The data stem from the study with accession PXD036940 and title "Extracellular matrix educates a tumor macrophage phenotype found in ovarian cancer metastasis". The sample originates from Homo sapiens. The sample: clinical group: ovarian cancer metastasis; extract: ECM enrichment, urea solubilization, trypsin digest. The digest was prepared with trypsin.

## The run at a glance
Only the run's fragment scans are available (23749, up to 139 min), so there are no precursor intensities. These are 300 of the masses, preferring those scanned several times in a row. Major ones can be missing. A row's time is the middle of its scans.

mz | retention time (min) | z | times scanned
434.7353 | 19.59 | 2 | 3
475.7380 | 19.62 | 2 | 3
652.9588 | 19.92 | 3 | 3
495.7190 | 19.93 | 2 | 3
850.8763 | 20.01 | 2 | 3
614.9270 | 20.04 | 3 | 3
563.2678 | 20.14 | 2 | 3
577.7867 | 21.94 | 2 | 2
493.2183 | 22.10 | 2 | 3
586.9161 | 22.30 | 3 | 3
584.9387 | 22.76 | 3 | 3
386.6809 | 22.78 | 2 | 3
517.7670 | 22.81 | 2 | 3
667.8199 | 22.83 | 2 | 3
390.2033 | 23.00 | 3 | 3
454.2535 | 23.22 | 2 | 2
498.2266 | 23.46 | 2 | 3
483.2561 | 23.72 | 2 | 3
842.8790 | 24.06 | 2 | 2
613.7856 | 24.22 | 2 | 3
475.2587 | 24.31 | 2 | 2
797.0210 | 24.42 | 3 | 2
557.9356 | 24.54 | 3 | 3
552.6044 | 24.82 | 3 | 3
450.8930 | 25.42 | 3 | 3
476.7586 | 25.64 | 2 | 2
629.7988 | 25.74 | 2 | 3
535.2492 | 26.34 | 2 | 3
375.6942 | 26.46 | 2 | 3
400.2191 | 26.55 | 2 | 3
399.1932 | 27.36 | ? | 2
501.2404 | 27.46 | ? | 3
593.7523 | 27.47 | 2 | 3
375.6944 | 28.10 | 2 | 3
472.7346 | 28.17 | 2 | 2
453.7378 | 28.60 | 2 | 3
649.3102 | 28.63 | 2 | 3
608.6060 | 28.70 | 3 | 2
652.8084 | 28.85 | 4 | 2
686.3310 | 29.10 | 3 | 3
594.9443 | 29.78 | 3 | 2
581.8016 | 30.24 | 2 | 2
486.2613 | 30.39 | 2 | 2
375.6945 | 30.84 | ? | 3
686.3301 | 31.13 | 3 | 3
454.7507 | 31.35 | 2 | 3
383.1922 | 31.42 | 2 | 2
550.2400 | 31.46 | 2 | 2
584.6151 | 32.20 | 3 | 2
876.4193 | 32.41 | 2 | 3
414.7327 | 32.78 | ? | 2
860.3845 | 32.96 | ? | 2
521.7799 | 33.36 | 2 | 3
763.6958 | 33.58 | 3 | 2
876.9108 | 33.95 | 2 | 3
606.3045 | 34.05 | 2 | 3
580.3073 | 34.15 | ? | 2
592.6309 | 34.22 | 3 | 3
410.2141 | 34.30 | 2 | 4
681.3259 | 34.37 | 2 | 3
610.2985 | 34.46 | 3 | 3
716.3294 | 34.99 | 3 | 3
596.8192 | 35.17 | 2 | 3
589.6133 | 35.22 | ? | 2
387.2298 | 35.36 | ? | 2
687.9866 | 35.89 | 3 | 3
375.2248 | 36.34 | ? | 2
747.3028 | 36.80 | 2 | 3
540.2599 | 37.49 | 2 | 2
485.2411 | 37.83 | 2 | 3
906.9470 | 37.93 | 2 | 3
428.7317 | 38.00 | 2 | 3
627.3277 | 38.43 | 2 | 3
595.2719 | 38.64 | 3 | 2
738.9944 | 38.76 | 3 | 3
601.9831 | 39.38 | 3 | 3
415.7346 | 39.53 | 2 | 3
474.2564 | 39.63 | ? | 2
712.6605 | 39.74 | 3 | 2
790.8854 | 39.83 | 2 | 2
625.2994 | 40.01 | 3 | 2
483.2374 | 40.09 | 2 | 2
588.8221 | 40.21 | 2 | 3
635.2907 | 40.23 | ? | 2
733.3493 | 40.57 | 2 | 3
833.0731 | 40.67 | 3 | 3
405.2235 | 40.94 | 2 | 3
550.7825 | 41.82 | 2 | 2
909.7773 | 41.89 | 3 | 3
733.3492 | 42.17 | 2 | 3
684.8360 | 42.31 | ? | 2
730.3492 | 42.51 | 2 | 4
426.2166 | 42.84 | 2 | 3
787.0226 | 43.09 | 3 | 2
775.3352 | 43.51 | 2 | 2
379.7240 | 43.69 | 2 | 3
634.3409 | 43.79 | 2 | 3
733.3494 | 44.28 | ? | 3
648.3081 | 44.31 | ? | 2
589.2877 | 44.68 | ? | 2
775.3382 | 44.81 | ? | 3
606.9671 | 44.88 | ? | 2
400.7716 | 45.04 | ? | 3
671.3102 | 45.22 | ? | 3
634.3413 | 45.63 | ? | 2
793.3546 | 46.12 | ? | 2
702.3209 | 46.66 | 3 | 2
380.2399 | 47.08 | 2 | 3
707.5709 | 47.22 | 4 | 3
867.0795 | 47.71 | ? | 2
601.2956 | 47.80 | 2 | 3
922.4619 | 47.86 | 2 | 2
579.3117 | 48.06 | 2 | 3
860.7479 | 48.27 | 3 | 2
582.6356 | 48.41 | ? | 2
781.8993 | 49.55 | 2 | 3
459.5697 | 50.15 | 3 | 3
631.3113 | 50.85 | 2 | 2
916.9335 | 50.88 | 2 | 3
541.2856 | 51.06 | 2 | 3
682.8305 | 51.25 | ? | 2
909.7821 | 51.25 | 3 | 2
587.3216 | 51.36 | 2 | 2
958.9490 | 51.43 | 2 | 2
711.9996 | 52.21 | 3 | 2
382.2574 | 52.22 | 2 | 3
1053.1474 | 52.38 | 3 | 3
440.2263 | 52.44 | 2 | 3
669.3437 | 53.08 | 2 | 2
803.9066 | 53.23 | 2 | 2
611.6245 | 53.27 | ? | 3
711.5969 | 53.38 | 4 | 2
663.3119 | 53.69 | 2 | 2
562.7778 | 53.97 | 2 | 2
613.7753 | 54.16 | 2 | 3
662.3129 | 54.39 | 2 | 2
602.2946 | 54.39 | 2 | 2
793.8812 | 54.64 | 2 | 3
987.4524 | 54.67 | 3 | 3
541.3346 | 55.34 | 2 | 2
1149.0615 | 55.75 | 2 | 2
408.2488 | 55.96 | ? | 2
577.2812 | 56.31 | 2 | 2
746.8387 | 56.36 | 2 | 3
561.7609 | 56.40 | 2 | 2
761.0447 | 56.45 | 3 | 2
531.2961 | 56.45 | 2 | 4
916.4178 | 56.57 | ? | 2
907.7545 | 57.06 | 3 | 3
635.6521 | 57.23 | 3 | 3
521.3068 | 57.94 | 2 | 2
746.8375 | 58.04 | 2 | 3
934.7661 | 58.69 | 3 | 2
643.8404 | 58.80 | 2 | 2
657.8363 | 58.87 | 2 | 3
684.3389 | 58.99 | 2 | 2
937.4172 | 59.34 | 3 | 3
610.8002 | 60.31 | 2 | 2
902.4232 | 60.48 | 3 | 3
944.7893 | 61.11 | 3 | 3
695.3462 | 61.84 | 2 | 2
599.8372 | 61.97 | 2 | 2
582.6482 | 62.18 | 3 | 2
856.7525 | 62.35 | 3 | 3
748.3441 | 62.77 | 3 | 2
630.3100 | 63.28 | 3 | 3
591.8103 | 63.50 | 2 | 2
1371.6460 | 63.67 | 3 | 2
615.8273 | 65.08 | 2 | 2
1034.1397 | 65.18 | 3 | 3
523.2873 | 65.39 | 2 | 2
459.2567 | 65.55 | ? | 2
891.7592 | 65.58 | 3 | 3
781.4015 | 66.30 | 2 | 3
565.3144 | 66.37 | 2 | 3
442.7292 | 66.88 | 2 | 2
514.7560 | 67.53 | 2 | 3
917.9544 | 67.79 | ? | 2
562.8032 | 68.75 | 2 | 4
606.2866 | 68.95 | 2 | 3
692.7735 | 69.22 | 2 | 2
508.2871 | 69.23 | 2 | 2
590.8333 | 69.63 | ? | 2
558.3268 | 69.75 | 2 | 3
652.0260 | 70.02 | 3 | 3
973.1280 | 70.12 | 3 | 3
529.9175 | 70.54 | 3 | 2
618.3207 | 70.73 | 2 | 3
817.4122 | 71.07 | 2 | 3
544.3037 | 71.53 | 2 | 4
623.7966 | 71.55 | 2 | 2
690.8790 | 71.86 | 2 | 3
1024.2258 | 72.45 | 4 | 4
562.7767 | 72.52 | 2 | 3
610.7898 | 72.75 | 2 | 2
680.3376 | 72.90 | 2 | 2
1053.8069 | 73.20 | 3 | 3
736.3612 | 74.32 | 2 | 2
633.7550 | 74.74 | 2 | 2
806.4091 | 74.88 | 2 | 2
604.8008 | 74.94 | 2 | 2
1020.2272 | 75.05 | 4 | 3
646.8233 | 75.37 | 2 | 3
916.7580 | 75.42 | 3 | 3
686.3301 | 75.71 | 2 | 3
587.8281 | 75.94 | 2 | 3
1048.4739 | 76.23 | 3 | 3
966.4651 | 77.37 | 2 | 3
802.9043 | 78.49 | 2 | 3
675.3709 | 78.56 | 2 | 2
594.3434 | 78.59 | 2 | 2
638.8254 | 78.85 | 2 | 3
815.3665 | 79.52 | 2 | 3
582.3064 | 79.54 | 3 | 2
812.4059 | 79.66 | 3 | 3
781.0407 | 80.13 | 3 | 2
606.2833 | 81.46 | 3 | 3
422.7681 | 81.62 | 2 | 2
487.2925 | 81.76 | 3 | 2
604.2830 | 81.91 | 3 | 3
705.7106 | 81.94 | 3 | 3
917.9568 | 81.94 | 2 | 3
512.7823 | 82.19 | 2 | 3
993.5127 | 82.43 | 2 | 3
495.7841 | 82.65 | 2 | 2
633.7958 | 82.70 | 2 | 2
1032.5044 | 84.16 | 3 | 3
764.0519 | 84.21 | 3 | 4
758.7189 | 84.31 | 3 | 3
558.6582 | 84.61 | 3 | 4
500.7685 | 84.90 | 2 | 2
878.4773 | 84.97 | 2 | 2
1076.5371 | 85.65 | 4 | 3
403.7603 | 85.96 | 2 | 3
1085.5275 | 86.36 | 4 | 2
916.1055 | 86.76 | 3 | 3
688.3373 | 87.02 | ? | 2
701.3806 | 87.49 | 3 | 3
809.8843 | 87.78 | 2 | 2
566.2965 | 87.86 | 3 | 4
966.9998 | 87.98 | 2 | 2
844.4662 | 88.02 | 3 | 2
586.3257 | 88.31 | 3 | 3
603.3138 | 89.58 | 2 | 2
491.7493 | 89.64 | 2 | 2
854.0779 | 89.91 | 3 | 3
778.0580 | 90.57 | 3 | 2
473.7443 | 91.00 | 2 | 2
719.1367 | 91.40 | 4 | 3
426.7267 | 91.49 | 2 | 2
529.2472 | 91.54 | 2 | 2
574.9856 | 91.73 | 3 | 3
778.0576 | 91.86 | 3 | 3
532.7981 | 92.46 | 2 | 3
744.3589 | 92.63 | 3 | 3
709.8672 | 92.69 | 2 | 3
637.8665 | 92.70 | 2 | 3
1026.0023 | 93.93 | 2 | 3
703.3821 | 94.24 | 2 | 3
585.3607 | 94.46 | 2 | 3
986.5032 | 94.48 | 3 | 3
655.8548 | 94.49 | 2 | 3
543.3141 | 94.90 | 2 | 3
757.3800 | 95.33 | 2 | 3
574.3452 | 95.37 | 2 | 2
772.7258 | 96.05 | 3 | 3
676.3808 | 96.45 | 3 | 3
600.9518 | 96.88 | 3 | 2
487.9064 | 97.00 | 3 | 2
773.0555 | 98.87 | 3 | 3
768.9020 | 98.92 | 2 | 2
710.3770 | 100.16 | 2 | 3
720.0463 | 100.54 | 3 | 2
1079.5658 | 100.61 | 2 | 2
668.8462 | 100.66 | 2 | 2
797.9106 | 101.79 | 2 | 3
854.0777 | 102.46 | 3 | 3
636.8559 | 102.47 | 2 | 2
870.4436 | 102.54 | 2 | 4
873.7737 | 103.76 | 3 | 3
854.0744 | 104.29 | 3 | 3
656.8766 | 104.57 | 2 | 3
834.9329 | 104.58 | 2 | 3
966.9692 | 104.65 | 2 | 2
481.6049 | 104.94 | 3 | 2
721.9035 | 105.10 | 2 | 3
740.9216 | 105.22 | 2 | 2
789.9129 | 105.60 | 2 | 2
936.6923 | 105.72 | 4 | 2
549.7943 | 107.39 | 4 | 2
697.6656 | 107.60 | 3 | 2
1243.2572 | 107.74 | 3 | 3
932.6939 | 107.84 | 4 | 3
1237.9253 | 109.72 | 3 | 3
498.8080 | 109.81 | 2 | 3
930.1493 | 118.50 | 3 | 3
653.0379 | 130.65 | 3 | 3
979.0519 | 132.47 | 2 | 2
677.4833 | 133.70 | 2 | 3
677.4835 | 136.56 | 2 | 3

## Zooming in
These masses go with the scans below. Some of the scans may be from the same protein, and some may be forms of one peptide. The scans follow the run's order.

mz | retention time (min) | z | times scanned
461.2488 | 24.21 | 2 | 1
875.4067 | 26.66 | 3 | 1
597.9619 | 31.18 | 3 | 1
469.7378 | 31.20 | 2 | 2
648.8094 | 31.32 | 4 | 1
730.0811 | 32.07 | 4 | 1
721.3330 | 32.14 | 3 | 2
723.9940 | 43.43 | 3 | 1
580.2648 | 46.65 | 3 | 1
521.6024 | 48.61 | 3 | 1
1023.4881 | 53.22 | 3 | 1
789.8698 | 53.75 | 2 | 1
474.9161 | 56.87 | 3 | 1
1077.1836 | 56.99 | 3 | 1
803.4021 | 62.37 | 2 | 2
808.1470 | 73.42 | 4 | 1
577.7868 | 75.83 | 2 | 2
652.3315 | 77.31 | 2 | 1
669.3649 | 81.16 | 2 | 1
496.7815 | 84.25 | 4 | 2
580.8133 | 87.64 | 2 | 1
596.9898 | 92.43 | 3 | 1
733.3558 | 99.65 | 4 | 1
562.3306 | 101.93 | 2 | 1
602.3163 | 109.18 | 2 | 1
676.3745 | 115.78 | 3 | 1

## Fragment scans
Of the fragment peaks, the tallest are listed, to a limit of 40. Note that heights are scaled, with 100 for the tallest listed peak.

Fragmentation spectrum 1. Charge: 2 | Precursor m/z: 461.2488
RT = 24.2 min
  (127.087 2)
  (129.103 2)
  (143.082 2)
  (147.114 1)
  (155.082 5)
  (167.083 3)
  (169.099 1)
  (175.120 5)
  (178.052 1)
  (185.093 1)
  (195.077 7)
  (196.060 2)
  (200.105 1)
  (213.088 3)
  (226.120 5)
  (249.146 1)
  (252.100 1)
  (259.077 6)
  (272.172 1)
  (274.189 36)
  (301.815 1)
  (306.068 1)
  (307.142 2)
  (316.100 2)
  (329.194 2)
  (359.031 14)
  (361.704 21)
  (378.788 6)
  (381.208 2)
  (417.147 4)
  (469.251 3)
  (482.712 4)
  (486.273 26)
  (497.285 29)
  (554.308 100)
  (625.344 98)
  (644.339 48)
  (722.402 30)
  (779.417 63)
Annotation: 554.308 -> y6 | 625.344 -> y7 | 779.417 -> y9 | 722.402 -> y8 | 497.285 -> y5 | 361.704 -> y8 2+ | 226.120 -> int AGP | 155.082 -> int GP | 175.120 -> y1 | 127.087 -> int GP-CO | 329.194 -> y3 | 143.082 -> b2 | 200.105 -> b3 | 272.172 -> y2 | 249.146 -> y5 2+ | 169.099 -> int PA
Sequence: AAGPAGPAGPR 0.99

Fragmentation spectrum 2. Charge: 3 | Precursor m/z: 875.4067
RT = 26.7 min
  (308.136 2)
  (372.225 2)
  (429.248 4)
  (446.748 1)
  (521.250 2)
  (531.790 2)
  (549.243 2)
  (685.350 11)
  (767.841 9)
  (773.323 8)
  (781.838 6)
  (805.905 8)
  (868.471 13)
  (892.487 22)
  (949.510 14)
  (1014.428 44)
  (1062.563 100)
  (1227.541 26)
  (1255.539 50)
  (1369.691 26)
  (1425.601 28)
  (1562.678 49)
Annotation: 1062.563 -> y12 | 1255.539 -> b14 | 1562.678 -> b17 | 1014.428 -> b11 | 1425.601 -> b16 | 1227.541 -> a14 | 1369.691 -> y15 | 892.487 -> y10 | 949.510 -> y11 | 685.350 -> y15 2+ | 773.323 -> b8 | 805.905 -> y18 2+ | 781.838 -> b17 2+ | 429.248 -> y5 | 372.225 -> y4 | 531.790 -> y12 2+ | 308.136 -> int P(+15.99)GH | 549.243 -> int P(+15.99)GAP(+15.99)GH | 446.748 -> y10 2+
Sequence: GDRGENGSP(+15.99)GAP(+15.99)GAP(+15.99)GHP(+15.99)GPP(+15.99)GPVGPAGK 0.35

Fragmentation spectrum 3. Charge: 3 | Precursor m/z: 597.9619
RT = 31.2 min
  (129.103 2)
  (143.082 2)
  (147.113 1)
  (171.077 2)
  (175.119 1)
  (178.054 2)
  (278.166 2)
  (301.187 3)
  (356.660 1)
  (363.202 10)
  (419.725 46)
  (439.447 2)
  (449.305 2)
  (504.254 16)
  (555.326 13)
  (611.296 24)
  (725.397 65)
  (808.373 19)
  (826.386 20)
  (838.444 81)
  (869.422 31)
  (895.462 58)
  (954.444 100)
Annotation: 954.444 -> b11 | 838.444 -> y8 | 725.397 -> y7 | 895.462 -> y9 | 419.725 -> y8 2+ | 611.296 -> b6 | 826.386 -> b9 | 808.373 -> b9-H2O | 555.326 -> y5 | 363.202 -> y7 2+ | 171.077 -> int GP(+15.99) | 143.082 -> int GP(+15.99)-CO | 278.166 -> y5 2+ | 175.119 -> y1
Sequence: RGPNGEAGSAGP(+15.99)P(+15.99)GPP(+15.99)GLR 0.35

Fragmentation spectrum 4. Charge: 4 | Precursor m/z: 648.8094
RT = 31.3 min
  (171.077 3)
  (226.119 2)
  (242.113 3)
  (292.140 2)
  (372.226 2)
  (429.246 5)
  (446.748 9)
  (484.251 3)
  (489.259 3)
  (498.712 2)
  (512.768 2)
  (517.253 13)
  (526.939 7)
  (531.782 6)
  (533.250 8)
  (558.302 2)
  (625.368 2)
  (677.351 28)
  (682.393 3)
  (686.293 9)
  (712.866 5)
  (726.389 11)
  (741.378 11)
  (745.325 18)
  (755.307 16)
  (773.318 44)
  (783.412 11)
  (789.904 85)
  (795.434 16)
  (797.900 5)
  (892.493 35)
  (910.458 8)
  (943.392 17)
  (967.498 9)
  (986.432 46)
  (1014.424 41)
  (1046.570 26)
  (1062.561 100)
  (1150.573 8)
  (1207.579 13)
Annotation: 1062.561 -> y12 | 789.904 -> y18 2+ | 986.432 -> a11 | 773.318 -> b8 | 1014.424 -> b11 | 892.493 -> y10 | 677.351 -> y15 2+ | 745.325 -> a8 | 943.392 -> b10 | 755.307 -> b8-H2O | 795.434 -> y9 | 517.253 -> int PGAPGH | 741.378 -> y17 2+ | 686.293 -> b7 | 446.748 -> y10 2+ | 910.458 -> y21 2+ | 526.939 -> y18 3+ | 531.782 -> y12 2+ | 429.246 -> y5 | 712.866 -> y16 2+ | 682.393 -> y8 | 242.113 -> int P(+15.99)GA | 171.077 -> int P(+15.99)G | 372.226 -> y4 | 625.368 -> y7 | 498.712 -> b11-H2O 2+ | 292.140 -> int PGH | 226.119 -> int GAP
Sequence: GDRGENGSP(+15.99)GAPGAPGHP(+15.99)GPP(+15.99)GPVGPAGK 0.70

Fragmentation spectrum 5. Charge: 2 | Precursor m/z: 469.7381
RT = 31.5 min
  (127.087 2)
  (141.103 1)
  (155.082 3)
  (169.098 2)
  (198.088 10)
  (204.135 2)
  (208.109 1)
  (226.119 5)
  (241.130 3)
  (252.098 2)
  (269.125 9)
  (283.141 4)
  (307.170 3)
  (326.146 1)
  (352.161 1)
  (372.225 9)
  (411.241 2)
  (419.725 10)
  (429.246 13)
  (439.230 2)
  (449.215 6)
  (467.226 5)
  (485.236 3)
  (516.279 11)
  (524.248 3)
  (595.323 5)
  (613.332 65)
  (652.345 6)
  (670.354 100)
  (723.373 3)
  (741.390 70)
Annotation: 670.354 -> y8 | 741.390 -> y9 | 613.332 -> y7 | 429.246 -> y5 | 516.279 -> y6 | 198.088 -> b2 | 419.725 -> y10 2+ | 372.225 -> y4 | 269.125 -> b3 | 652.345 -> y8-H2O | 595.323 -> y7-H2O | 226.119 -> int PAG | 467.226 -> int PAGPSG | 283.141 -> int GPAG | 155.082 -> int GP | 241.130 -> a3 | 307.170 -> y7 2+ | 723.373 -> y9-H2O | 204.135 -> y2 | 127.087 -> int GP-CO | 169.098 -> int PA | 141.103 -> int PA-CO | 326.146 -> b4
Sequence: (+43.01)-GPAGPSGPAGK 0.85

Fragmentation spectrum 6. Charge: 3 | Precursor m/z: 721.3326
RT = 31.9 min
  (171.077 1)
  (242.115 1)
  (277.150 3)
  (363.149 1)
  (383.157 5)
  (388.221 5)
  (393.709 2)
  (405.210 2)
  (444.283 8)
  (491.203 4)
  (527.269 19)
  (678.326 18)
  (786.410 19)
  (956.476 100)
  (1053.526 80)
Annotation: no assignments
Sequence: unassigned

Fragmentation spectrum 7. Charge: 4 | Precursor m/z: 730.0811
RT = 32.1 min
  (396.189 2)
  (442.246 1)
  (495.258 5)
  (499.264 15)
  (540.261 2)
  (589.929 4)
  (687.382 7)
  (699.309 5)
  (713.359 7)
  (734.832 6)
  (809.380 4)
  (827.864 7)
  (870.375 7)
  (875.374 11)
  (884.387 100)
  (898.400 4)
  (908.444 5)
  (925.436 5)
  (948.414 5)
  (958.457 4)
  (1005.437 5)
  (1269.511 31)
Annotation: 884.387 -> y18 2+ | 499.264 -> y5 | 875.374 -> y18-H2O 2+ | 827.864 -> y17 2+ | 734.832 -> y15 2+ | 495.258 -> b6 | 948.414 -> y20 2+ | 699.309 -> y14 2+ | 1005.437 -> y21 2+ | 908.444 -> b11 | 809.380 -> b10 | 898.400 -> y9 | 589.929 -> y18 3+ | 396.189 -> b5 | 442.246 -> y4
Sequence: GPP(+15.99)GAVGSP(+15.99)GVNGAP(+15.99)GEAGRDGNP(+15.99)GNDGPP(+15.99)GR 0.35

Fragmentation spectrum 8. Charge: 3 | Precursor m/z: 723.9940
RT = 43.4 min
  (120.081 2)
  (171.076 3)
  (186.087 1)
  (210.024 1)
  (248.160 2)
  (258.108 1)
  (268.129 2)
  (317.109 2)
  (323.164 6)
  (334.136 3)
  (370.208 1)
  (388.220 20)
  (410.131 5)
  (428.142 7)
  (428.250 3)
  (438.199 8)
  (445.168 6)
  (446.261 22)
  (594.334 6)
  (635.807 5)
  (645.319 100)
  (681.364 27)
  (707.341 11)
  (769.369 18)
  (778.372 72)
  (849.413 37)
Annotation: 645.319 -> y7 | 778.372 -> y17 2+ | 849.413 -> y9 | 388.220 -> y4 | 769.369 -> y17-H2O 2+ | 438.199 -> int P(+15.99)GPP(+15.99)G | 428.142 -> b5-NH3 | 323.164 -> y7 2+ | 445.168 -> b5 | 635.807 -> y14-H2O 2+ | 171.076 -> int P(+15.99)G | 268.129 -> int P(+15.99)GP | 317.109 -> b4 | 120.081 -> Imm-F | 186.087 -> int GQ | 370.208 -> y4-H2O | 258.108 -> int P(+15.99)GS
Sequence: GSDGQP(+15.99)GPP(+15.99)GPP(+15.99)GTAGFP(+15.99)GSP(+15.99)GAK 0.30

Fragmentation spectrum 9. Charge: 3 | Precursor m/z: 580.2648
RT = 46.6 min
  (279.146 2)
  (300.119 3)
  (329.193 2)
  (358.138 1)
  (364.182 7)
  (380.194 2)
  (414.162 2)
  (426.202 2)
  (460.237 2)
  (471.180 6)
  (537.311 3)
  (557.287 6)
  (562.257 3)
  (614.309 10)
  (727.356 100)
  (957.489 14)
Annotation: 727.356 -> y7 | 614.309 -> y6 | 364.182 -> y7 2+ | 471.180 -> int P(+15.99)GENG | 557.287 -> y5 | 300.119 -> int P(+15.99)GE | 414.162 -> int P(+15.99)GEN | 279.146 -> y5 2+ | 460.237 -> y4 | 329.193 -> y3 | 358.138 -> b4
Sequence: GENGLP(+15.99)GENGAP(+15.99)GPMGPR 0.35

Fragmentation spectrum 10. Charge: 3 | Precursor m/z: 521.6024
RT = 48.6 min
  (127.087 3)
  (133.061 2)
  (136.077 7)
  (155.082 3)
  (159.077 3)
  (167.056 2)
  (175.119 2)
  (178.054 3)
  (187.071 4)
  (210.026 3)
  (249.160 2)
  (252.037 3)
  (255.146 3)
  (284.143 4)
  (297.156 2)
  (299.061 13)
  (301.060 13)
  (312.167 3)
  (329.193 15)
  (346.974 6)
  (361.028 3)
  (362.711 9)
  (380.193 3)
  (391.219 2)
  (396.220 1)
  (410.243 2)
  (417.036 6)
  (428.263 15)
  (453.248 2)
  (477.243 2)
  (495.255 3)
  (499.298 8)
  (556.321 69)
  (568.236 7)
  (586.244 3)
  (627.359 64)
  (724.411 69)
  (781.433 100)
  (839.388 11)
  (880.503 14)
Annotation: 781.433 -> y9 | 556.321 -> y6 | 724.411 -> y8 | 627.359 -> y7 | 428.263 -> y4 | 329.193 -> y3 | 880.503 -> y10 | 839.388 -> b10 | 362.711 -> y8 2+ | 499.298 -> y5 | 568.236 -> b7-H2O | 187.071 -> b2 | 312.167 -> y3-NH3 | 586.244 -> b7 | 155.082 -> int GP | 159.077 -> a2 | 255.146 -> y2-NH3 | 127.087 -> int GP-CO | 495.255 -> int PSGPVG | 175.119 -> y1 | 297.156 -> int PAGA | 391.219 -> y9 2+ | 453.248 -> int PAGAVG
Sequence: GETGPSGPVGPAGAVGPR 0.99

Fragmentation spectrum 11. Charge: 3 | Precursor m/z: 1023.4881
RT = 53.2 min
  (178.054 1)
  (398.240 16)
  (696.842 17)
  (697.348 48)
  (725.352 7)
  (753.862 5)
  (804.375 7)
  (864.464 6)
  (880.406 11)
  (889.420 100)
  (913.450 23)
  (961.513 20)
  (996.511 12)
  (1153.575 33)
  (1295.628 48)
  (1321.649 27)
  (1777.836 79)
Annotation: 889.420 -> y19 2+ | 1777.836 -> y19 | 697.348 -> y7 | 1295.628 -> y13 | 696.842 -> y14 2+ | 398.240 -> y4 | 996.511 -> y10 | 725.352 -> y15 2+ | 864.464 -> y9-H2O | 753.862 -> y16 2+
Sequence: GDTGPP(+15.99)GPQGLQGLP(+15.99)GTGGPP(+15.99)GENGKP(+15.99)GEPGPK 0.35

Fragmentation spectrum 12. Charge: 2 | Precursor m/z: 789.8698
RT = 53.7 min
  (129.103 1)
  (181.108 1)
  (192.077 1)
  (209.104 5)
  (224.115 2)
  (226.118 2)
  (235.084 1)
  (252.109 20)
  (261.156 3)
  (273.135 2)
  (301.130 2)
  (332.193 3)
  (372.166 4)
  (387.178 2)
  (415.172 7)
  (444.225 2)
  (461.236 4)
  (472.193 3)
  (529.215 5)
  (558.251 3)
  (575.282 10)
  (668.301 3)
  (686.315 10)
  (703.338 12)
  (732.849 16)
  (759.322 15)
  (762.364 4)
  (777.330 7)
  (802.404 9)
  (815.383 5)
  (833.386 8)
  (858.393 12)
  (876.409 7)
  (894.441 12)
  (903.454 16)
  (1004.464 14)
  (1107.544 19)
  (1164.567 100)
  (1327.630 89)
Annotation: 1164.567 -> y11 | 1327.630 -> y12 | 252.109 -> b2 | 1107.544 -> y10 | 732.849 -> y13 2+ | 903.454 -> y8 | 759.322 -> b7-H2O | 1004.464 -> b9 | 703.338 -> y6 | 858.393 -> b8-H2O | 575.282 -> y5 | 686.315 -> y6-NH3 | 802.404 -> y7 | 777.330 -> b7 | 876.409 -> b8 | 415.172 -> b3 | 529.215 -> b5 | 461.236 -> y4 | 261.156 -> y2 | 332.193 -> y3 | 558.251 -> y5-NH3 | 472.193 -> b4 | 224.115 -> a2 | 273.135 -> int HY-CO | 387.178 -> a3 | 301.130 -> int HY | 129.103 -> y1-H2O
Sequence: (+43.01)-AHYGGFTVQNEANK 0.85

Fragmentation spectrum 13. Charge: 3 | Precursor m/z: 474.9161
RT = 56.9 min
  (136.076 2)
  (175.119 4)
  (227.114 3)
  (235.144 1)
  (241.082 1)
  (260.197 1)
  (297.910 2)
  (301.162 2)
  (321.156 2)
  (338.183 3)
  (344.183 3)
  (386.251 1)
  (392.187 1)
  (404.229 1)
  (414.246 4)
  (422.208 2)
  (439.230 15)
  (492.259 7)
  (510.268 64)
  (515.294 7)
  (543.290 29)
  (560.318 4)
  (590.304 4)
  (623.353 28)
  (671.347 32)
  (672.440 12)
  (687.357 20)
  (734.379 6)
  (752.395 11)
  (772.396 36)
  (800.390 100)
Annotation: 800.390 -> b6 | 510.268 -> y4 | 772.396 -> a6 | 671.347 -> b5 | 543.290 -> b4 | 623.353 -> y5 | 439.230 -> y3 | 752.395 -> y6 | 492.259 -> y4-H2O | 515.294 -> a4 | 734.379 -> y6-H2O | 414.246 -> b3 | 175.119 -> y1 | 338.183 -> y2 | 301.162 -> b2 | 321.156 -> y2-NH3 | 136.076 -> Imm-Y | 422.208 -> y3-NH3 | 392.187 -> b6-NH3 2+ | 386.251 -> a3
Sequence: (+43.01)-TRLEQEIATYR 0.90

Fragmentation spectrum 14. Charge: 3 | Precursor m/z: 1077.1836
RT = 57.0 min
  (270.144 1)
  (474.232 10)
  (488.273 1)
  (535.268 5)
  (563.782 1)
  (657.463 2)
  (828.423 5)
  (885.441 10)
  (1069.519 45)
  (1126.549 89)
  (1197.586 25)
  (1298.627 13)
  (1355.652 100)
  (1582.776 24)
Annotation: 1355.652 -> y15 | 1126.549 -> y12 | 1069.519 -> y11 | 1197.586 -> y13 | 1582.776 -> y18 | 1298.627 -> y14 | 885.441 -> y9 | 474.232 -> y4 | 535.268 -> y11 2+ | 828.423 -> y8 | 563.782 -> y12 2+ | 270.144 -> int P(+15.99)GV
Sequence: GPSGP(+15.99)P(+15.99)GPDGNKGEP(+15.99)GVVGAVGTAGPSGPSGLP(+15.99)GER 0.10 or GPSGPP(+15.99)GP(+15.99)DGNKGEP(+15.99)GVVGAVGTAGPSGPSGLP(+15.99)GER 0.10 or GP(+15.99)SGPP(+15.99)GPDGNKGEP(+15.99)GVVGAVGTAGPSGPSGLP(+15.99)GER 0.10
Same sequence; the site is what is uncertain.

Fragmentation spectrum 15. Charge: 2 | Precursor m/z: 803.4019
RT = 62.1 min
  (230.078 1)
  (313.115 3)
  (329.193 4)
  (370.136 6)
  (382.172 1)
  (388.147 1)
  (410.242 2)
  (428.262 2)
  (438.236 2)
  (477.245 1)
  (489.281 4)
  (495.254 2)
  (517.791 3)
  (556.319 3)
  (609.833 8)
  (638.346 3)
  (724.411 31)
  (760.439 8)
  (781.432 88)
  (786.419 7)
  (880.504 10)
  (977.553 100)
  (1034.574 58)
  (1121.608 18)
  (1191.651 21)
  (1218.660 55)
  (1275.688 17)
Against scan 10, the neutral mass is about 43.00 Da heavier. Recurring here: that scan's y3, y4, y6, y8, y9 and y10. Shifted by that mass: scan 10's b2 to 230.078.
Annotation: 977.553 -> y11 | 781.432 -> y9 | 1034.574 -> y12 | 1218.660 -> y14 | 724.411 -> y8 | 1121.608 -> y13 | 1275.688 -> y15 | 880.504 -> y10 | 609.833 -> y14 2+ | 370.136 -> b4-H2O | 329.193 -> y3 | 489.281 -> y11 2+ | 556.319 -> y6 | 638.346 -> y15 2+ | 313.115 -> b3-H2O | 517.791 -> y12 2+ | 438.236 -> int PSGPV | 428.262 -> y4 | 495.254 -> int PSGPVG | 230.078 -> b2 | 388.147 -> b4
Sequence: (+43.01)-GETGPSGPVGPAGAVGPR 0.85

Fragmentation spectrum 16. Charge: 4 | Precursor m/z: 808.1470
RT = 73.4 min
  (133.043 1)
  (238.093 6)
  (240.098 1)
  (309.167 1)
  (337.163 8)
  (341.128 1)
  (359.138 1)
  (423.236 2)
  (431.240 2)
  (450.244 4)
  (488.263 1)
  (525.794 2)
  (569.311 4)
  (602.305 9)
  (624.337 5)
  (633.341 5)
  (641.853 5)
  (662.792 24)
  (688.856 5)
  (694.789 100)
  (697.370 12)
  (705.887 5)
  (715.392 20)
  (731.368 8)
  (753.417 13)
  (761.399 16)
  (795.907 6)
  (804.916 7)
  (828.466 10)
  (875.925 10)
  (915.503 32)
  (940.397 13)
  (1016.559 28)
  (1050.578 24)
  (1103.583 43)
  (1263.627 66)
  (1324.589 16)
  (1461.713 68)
Annotation: 1461.713 -> y13 | 1263.627 -> y11 | 1103.583 -> y10 | 915.503 -> y8 | 1016.559 -> y9 | 1050.578 -> b9 | 715.392 -> y6 | 761.399 -> b13 2+ | 753.417 -> b6 | 697.370 -> b12 2+ | 875.925 -> b15-H2O 2+ | 828.466 -> y7 | 602.305 -> y5 | 731.368 -> y13 2+ | 337.163 -> b3 | 804.916 -> b14 2+ | 238.093 -> b2 | 795.907 -> b14-H2O 2+ | 633.341 -> b11 2+ | 688.856 -> b12-NH3 2+ | 624.337 -> b11-H2O 2+ | 450.244 -> b4 | 569.311 -> b10 2+ | 525.794 -> b9 2+ | 431.240 -> y3 | 488.263 -> y4 | 133.043 -> Imm-C(cam) | 309.167 -> a3 | 341.128 -> int C(+57.02)PT-H2O | 359.138 -> int C(+57.02)PT
Sequence: (+43.01)-GHVLFRPTVSQQQSC(+57.02)PTC(+57.02)STSLLNGHFK 0.90

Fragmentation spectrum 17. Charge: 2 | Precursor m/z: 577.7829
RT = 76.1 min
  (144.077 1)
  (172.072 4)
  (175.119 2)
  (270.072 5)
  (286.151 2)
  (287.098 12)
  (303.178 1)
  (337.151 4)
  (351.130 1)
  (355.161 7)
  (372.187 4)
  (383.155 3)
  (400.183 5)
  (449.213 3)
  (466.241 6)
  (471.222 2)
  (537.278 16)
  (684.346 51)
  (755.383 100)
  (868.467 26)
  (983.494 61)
Annotation: 755.383 -> y6 | 983.494 -> y8 | 684.346 -> y5 | 868.467 -> y7 | 537.278 -> y4 | 287.098 -> b2 | 466.241 -> y3 | 400.183 -> b3 | 270.072 -> b2-NH3 | 372.187 -> a3 | 172.072 -> b1 | 383.155 -> b3-NH3 | 449.213 -> y3-NH3 | 471.222 -> b4 | 175.119 -> y1 | 286.151 -> y2-NH3 | 303.178 -> y2 | 144.077 -> a1
Sequence: (+43.01)-QDIAFAYQR 0.85

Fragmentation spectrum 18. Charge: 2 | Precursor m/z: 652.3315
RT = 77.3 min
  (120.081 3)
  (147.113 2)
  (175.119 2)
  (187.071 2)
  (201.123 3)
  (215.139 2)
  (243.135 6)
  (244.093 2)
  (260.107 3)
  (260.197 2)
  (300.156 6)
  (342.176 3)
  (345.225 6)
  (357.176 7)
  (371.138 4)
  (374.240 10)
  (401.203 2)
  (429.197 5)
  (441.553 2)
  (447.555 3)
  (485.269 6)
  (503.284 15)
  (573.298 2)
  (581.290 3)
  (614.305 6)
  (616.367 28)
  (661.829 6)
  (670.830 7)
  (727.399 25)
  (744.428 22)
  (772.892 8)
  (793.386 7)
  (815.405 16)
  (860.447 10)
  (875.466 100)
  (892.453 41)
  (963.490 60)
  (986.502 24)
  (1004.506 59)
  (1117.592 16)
Annotation: 875.466 -> y7 | 1004.506 -> y8 | 616.367 -> y5 | 727.399 -> y6-NH3 | 986.502 -> y8-H2O | 744.428 -> y6 | 1117.592 -> y9 | 503.284 -> y4 | 374.240 -> y3 | 357.176 -> int IEN | 485.269 -> y4-H2O | 243.135 -> int LE | 300.156 -> b3 | 429.197 -> b4 | 260.107 -> int MQ | 215.139 -> int LE-CO | 401.203 -> a4 | 187.071 -> b2 | 260.197 -> y2 | 244.093 -> int EN | 147.113 -> y1
Sequence: ADLEMQIENLK 0.99

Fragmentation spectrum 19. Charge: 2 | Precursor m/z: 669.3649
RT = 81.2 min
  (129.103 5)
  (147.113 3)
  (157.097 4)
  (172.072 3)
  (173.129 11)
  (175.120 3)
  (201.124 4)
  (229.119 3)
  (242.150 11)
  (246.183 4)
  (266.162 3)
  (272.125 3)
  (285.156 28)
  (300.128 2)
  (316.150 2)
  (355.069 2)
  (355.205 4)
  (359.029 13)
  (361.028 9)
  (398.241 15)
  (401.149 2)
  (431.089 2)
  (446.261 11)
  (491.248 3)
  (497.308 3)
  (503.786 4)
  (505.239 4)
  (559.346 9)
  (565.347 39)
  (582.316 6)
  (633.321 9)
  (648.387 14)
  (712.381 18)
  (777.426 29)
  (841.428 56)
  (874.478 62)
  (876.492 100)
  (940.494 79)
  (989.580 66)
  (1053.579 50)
Annotation: 876.492 -> y8-CH4SO | 940.494 -> y8 | 989.580 -> y9-CH4SO | 841.428 -> y7 | 1053.579 -> y9 | 565.347 -> y5 | 777.426 -> y7-CH4SO | 285.156 -> b2 | 712.381 -> y6 | 398.241 -> b3 | 648.387 -> y6-CH4SO | 242.150 -> int QI | 582.316 -> y10-H2O 2+ | 129.103 -> a1 | 157.097 -> b1 | 201.124 -> int VE-CO | 355.205 -> y3 | 497.308 -> b4 | 266.162 -> y2-H2O | 147.113 -> y1 | 229.119 -> int VE
Sequence: (+43.01)-LQIVEM(+15.99)PLAHK 0.90

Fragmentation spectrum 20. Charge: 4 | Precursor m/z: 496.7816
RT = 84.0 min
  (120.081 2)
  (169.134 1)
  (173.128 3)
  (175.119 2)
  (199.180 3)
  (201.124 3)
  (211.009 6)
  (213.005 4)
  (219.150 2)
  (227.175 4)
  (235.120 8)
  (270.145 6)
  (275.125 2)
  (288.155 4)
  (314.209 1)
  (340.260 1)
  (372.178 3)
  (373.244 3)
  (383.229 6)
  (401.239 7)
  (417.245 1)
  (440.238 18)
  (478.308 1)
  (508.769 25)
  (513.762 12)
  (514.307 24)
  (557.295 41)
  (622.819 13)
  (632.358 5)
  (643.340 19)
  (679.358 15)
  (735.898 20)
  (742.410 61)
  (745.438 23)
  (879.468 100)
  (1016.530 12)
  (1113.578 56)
Annotation: 879.468 -> y7 | 742.410 -> y6 | 1113.578 -> y9 | 557.295 -> y9 2+ | 508.769 -> y8 2+ | 643.340 -> y5 | 440.238 -> y7 2+ | 679.358 -> y11 2+ | 622.819 -> y10 2+ | 1016.530 -> y8 | 235.120 -> int PH | 401.239 -> b4 | 270.145 -> b3-H2O | 383.229 -> b4-H2O | 227.175 -> int LI | 288.155 -> b3 | 372.178 -> int PHH | 201.124 -> b2 | 173.128 -> a2 | 373.244 -> a4 | 199.180 -> int LI-CO | 175.119 -> y1 | 275.125 -> int HH | 417.245 -> y3 | 340.260 -> int LII | 314.209 -> int SLI
Sequence: LSSLIILMPHHVEPLER 0.99

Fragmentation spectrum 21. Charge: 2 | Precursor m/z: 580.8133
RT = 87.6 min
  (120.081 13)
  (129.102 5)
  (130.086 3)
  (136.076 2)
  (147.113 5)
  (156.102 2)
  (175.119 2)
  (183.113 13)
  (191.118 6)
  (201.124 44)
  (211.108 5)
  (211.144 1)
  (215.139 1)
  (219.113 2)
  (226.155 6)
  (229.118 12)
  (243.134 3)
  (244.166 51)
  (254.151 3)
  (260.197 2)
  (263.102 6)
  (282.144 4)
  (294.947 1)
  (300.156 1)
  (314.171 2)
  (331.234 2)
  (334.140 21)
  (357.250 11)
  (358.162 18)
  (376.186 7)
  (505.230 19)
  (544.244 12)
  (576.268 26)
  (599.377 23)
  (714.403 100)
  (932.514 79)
Annotation: 714.403 -> y6 | 932.514 -> y8 | 244.166 -> y2 | 201.124 -> a2 | 599.377 -> y5 | 334.140 -> int AFD | 505.230 -> int FDLE | 358.162 -> int DLE | 120.081 -> Imm-F | 229.118 -> b2 | 544.244 -> b5-H2O | 357.250 -> y3 | 376.186 -> int FDL | 191.118 -> int AF-CO | 226.155 -> y2-H2O | 263.102 -> int FD | 211.108 -> b2-H2O | 129.102 -> y1-H2O | 147.113 -> y1 | 282.144 -> b3-H2O | 130.086 -> y1-NH3 | 243.134 -> int LE | 219.113 -> int AF | 300.156 -> b3 | 215.139 -> int LE-CO | 211.144 -> int IP
Sequence: EVAFDLEIPK 0.99

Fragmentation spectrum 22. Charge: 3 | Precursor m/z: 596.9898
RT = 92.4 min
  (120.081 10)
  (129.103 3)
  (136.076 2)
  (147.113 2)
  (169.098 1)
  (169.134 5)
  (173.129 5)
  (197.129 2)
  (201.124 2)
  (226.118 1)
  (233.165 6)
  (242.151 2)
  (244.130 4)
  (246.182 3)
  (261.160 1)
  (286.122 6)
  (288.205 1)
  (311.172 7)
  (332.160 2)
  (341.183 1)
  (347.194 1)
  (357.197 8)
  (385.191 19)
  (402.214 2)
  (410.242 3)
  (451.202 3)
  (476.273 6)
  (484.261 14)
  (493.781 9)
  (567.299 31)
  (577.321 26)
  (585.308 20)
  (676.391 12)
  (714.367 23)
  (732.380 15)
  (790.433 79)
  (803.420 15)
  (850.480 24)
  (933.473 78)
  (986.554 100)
Annotation: 986.554 -> y9 | 790.433 -> y7 | 567.299 -> b6-H2O | 577.321 -> y5 | 714.367 -> b7-H2O | 585.308 -> b6 | 385.191 -> b4 | 732.380 -> b7 | 803.420 -> b8 | 484.261 -> b5 | 676.391 -> y6 | 120.081 -> Imm-F | 493.781 -> y9 2+ | 357.197 -> a4 | 311.172 -> int PVN | 286.122 -> b3 | 476.273 -> y4 | 173.129 -> int VT-CO | 169.134 -> int PV-CO | 246.182 -> y2 | 129.103 -> y1-H2O | 410.242 -> int PVNV | 197.129 -> int PV | 201.124 -> int VT | 147.113 -> y1 | 169.098 -> int AP
Sequence: PGMVVTFAPVNVTTEVK 0.99

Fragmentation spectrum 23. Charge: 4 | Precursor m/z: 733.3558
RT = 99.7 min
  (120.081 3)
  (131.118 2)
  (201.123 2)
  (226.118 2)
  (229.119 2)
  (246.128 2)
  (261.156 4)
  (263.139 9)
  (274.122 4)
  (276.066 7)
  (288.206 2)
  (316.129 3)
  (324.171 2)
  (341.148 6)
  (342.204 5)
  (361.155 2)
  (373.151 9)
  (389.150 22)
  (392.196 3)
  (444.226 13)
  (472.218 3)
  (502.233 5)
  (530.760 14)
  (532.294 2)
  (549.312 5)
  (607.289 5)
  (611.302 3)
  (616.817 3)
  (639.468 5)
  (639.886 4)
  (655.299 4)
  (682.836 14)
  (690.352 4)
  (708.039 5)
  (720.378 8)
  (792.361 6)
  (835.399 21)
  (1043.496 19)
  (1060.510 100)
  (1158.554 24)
Annotation: 1060.510 -> y9 | 1158.554 -> y20 2+ | 389.150 -> b3 | 835.399 -> y7 | 530.760 -> y9 2+ | 444.226 -> int FAPQ | 720.378 -> y6 | 276.066 -> int C(+57.02)D | 341.148 -> int PQN(+0.98) | 502.233 -> b4 | 342.204 -> int DLL | 607.289 -> y5 | 274.122 -> b2 | 261.156 -> y2 | 392.196 -> y3 | 120.081 -> Imm-F | 229.119 -> int DL | 201.123 -> int DL-CO | 361.155 -> a3 | 226.118 -> int PQ | 246.128 -> a2
Sequence: IC(+57.02)DLLVANNHFAHFFAPQN(+0.98)LTNMNK 0.85

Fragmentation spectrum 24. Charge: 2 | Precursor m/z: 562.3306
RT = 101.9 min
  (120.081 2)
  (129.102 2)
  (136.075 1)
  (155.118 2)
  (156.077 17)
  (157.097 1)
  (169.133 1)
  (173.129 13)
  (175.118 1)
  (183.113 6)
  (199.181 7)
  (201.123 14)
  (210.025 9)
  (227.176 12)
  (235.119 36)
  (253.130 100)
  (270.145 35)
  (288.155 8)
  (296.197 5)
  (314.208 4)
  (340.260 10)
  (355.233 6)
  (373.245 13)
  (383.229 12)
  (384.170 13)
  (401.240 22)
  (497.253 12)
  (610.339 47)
Compared with scan 20, the neutral mass is about 860.45 Da lighter. Recurring here: that scan's b2, b3 and b4. Moved by the same mass: scan 20's y8 to 156.077 (y1 here), y9 to 253.130 (y2 here).
Annotation: 253.130 -> y2 | 610.339 -> y5 | 235.119 -> y2-H2O | 270.145 -> b3-H2O | 401.240 -> b4 | 156.077 -> y1 | 201.123 -> b2 | 173.129 -> a2 | 384.170 -> y3 | 373.245 -> a4 | 227.176 -> int LI | 383.229 -> b4-H2O | 497.253 -> y4 | 340.260 -> int LII | 288.155 -> b3 | 199.181 -> int LI-CO | 183.113 -> b2-H2O | 296.197 -> int SLI-H2O | 314.208 -> int SLI
Sequence: LSSLIILMPH 0.99

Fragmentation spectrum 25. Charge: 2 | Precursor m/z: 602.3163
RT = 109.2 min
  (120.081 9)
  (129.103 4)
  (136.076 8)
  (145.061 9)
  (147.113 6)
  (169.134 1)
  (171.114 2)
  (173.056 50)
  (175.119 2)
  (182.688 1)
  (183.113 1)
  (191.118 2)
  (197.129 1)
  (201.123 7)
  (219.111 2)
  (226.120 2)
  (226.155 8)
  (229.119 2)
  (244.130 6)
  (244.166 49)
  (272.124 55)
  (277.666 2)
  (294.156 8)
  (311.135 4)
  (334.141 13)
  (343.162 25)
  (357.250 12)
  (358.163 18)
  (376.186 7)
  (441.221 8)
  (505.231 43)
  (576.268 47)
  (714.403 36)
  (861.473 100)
Relative to scan 21, the neutral mass is about 43.01 Da heavier. Recurring here: that scan's y1, y2, y3 and y6. Shifted by that mass: scan 21's b2 to 272.124, b3 to 343.162.
Annotation: 861.473 -> y7 | 272.124 -> b2 | 173.056 -> b1 | 244.166 -> y2 | 505.231 -> int FDLE | 714.403 -> y6 | 343.162 -> b3 | 358.163 -> int DLE | 334.141 -> int AFD | 357.250 -> y3 | 145.061 -> a1 | 120.081 -> Imm-F | 226.155 -> y2-H2O | 201.123 -> int DL-CO | 376.186 -> int FDL | 244.130 -> a2 | 147.113 -> y1 | 129.103 -> y1-H2O | 191.118 -> int AF-CO | 229.119 -> int DL | 219.111 -> int AF | 171.114 -> int VA
Sequence: (+43.01)-EVAFDLEIPK 0.90

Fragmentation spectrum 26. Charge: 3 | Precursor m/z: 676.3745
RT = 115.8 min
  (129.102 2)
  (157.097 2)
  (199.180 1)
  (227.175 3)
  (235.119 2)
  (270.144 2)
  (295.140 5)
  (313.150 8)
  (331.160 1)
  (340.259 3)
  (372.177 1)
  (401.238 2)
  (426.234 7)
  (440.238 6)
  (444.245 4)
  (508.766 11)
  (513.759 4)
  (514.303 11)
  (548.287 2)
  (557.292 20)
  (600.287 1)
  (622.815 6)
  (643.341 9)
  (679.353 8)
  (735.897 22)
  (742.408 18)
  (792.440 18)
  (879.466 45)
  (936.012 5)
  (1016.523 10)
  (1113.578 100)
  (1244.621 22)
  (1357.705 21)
Against scan 20, this peptide measures about 43.00 Da heavier. The peaks in common include that scan's y7, y7 2+, y8, y8 2+, y9, y9 2+, y10 2+ and y11 2+. Shifted by that mass: scan 20's b3 to 331.160, b4 to 444.245.
Annotation: 1113.578 -> y9 | 879.466 -> y7 | 1244.621 -> y10 | 735.897 -> y12 2+ | 1357.705 -> y11 | 557.292 -> y9 2+ | 742.408 -> y6 | 792.440 -> y13 2+ | 508.766 -> y8 2+ | 514.303 -> y4 | 1016.523 -> y8 | 643.341 -> y5 | 679.353 -> y11 2+ | 313.150 -> b3-H2O | 426.234 -> b4-H2O | 440.238 -> y7 2+ | 622.815 -> y10 2+ | 936.012 -> y16 2+ | 444.245 -> b4 | 227.175 -> int LI | 340.259 -> int LII | 235.119 -> int PH | 548.287 -> y9-H2O 2+ | 401.238 -> int SSLI | 157.097 -> b1 | 129.102 -> a1 | 600.287 -> int PHHVE | 331.160 -> b3 | 372.177 -> int PHH | 199.180 -> int LI-CO
Sequence: (+43.01)-LSSLIILMPHHVEPLER 0.85

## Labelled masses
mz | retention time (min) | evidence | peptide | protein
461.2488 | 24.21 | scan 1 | AAGPAGPAGPR | COL1A2
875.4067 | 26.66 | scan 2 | GDRGENGSP(+15.99)GAP(+15.99)GAP(+15.99)GHP(+15.99)GPP(+15.99)GPVGPAGK (only a guess) | COL3A1, if the peptide is right
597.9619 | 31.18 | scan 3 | RGPNGEAGSAGP(+15.99)P(+15.99)GPP(+15.99)GLR (only a guess) | COL1A2, if the peptide is right
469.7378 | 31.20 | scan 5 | (+43.01)-GPAGPSGPAGK | COL1A2
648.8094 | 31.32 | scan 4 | GDRGENGSP(+15.99)GAPGAPGHP(+15.99)GPP(+15.99)GPVGPAGK (uncertain) | COL3A1, if the peptide is right
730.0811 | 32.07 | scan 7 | GPP(+15.99)GAVGSP(+15.99)GVNGAP(+15.99)GEAGRDGNP(+15.99)GNDGPP(+15.99)GR (only a guess) | COL1A2, if the peptide is right
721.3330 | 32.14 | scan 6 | unassigned | -
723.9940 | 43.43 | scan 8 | GSDGQP(+15.99)GPP(+15.99)GPP(+15.99)GTAGFP(+15.99)GSP(+15.99)GAK (only a guess) | COL3A1, if the peptide is right
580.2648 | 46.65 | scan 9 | GENGLP(+15.99)GENGAP(+15.99)GPMGPR (only a guess) | COL3A1, if the peptide is right
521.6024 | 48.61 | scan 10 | GETGPSGPVGPAGAVGPR | COL1A2
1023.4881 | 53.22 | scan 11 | GDTGPP(+15.99)GPQGLQGLP(+15.99)GTGGPP(+15.99)GENGKP(+15.99)GEPGPK (only a guess) | COL3A1, if the peptide is right
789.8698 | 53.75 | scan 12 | (+43.01)-AHYGGFTVQNEANK | FGB
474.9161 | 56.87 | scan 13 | (+43.01)-TRLEQEIATYR | KRT17 (or a close relative), a contaminant
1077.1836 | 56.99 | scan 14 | GPSGP(+15.99)P(+15.99)GPDGNKGEP(+15.99)GVVGAVGTAGPSGPSGLP(+15.99)GER (only a guess) | COL1A2, if the peptide is right
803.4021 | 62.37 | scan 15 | (+43.01)-GETGPSGPVGPAGAVGPR | COL1A2
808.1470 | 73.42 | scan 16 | (+43.01)-GHVLFRPTVSQQQSC(+57.02)PTC(+57.02)STSLLNGHFK | ITIH1
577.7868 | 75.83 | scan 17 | (+43.01)-QDIAFAYQR | ANXA2
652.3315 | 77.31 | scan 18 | ADLEMQIENLK | KRT17 (or a close relative), a contaminant
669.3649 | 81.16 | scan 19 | (+43.01)-LQIVEM(+15.99)PLAHK | SERPINH1
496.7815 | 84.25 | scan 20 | LSSLIILMPHHVEPLER | SERPINH1
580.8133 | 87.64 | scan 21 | EVAFDLEIPK | ITIH1
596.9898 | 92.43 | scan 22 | PGMVVTFAPVNVTTEVK | EEF1A1 (or a close relative)
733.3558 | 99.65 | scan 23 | IC(+57.02)DLLVANNHFAHFFAPQN(+0.98)LTNMNK | ITIH1
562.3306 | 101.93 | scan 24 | LSSLIILMPH | SERPINH1
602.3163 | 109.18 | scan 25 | (+43.01)-EVAFDLEIPK | ITIH1
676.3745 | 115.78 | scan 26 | (+43.01)-LSSLIILMPHHVEPLER | SERPINH1

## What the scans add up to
- Scans 1, 5, 10 and 15: 3 peptides of Collagen alpha-2(I) chain (COL1A2, P08123). These scans cover residues 698-708, 979-996 and 1054-1064 of its 1366 residues. Scans 3, 7 and 14 may belong here too.
- Scans 13 and 18: 2 peptides of Keratin, type I cytoskeletal 17 (KRT17, Q04695), a common contaminant. These scans cover residues 202-212 and 375-385 of its 432 residues. 1 of the peptides could also come from a close relative.
- Scans 16, 21, 23 and 25: 3 peptides of Inter-alpha-trypsin inhibitor heavy chain H1 (ITIH1, P19827). These scans cover residues 84-93, 230-257 and 267-291 of its 911 residues.
- Scans 19, 20, 24 and 26: 3 peptides of Serpin H1 (SERPINH1, P50454). These scans cover residues 253-280 of its 418 residues.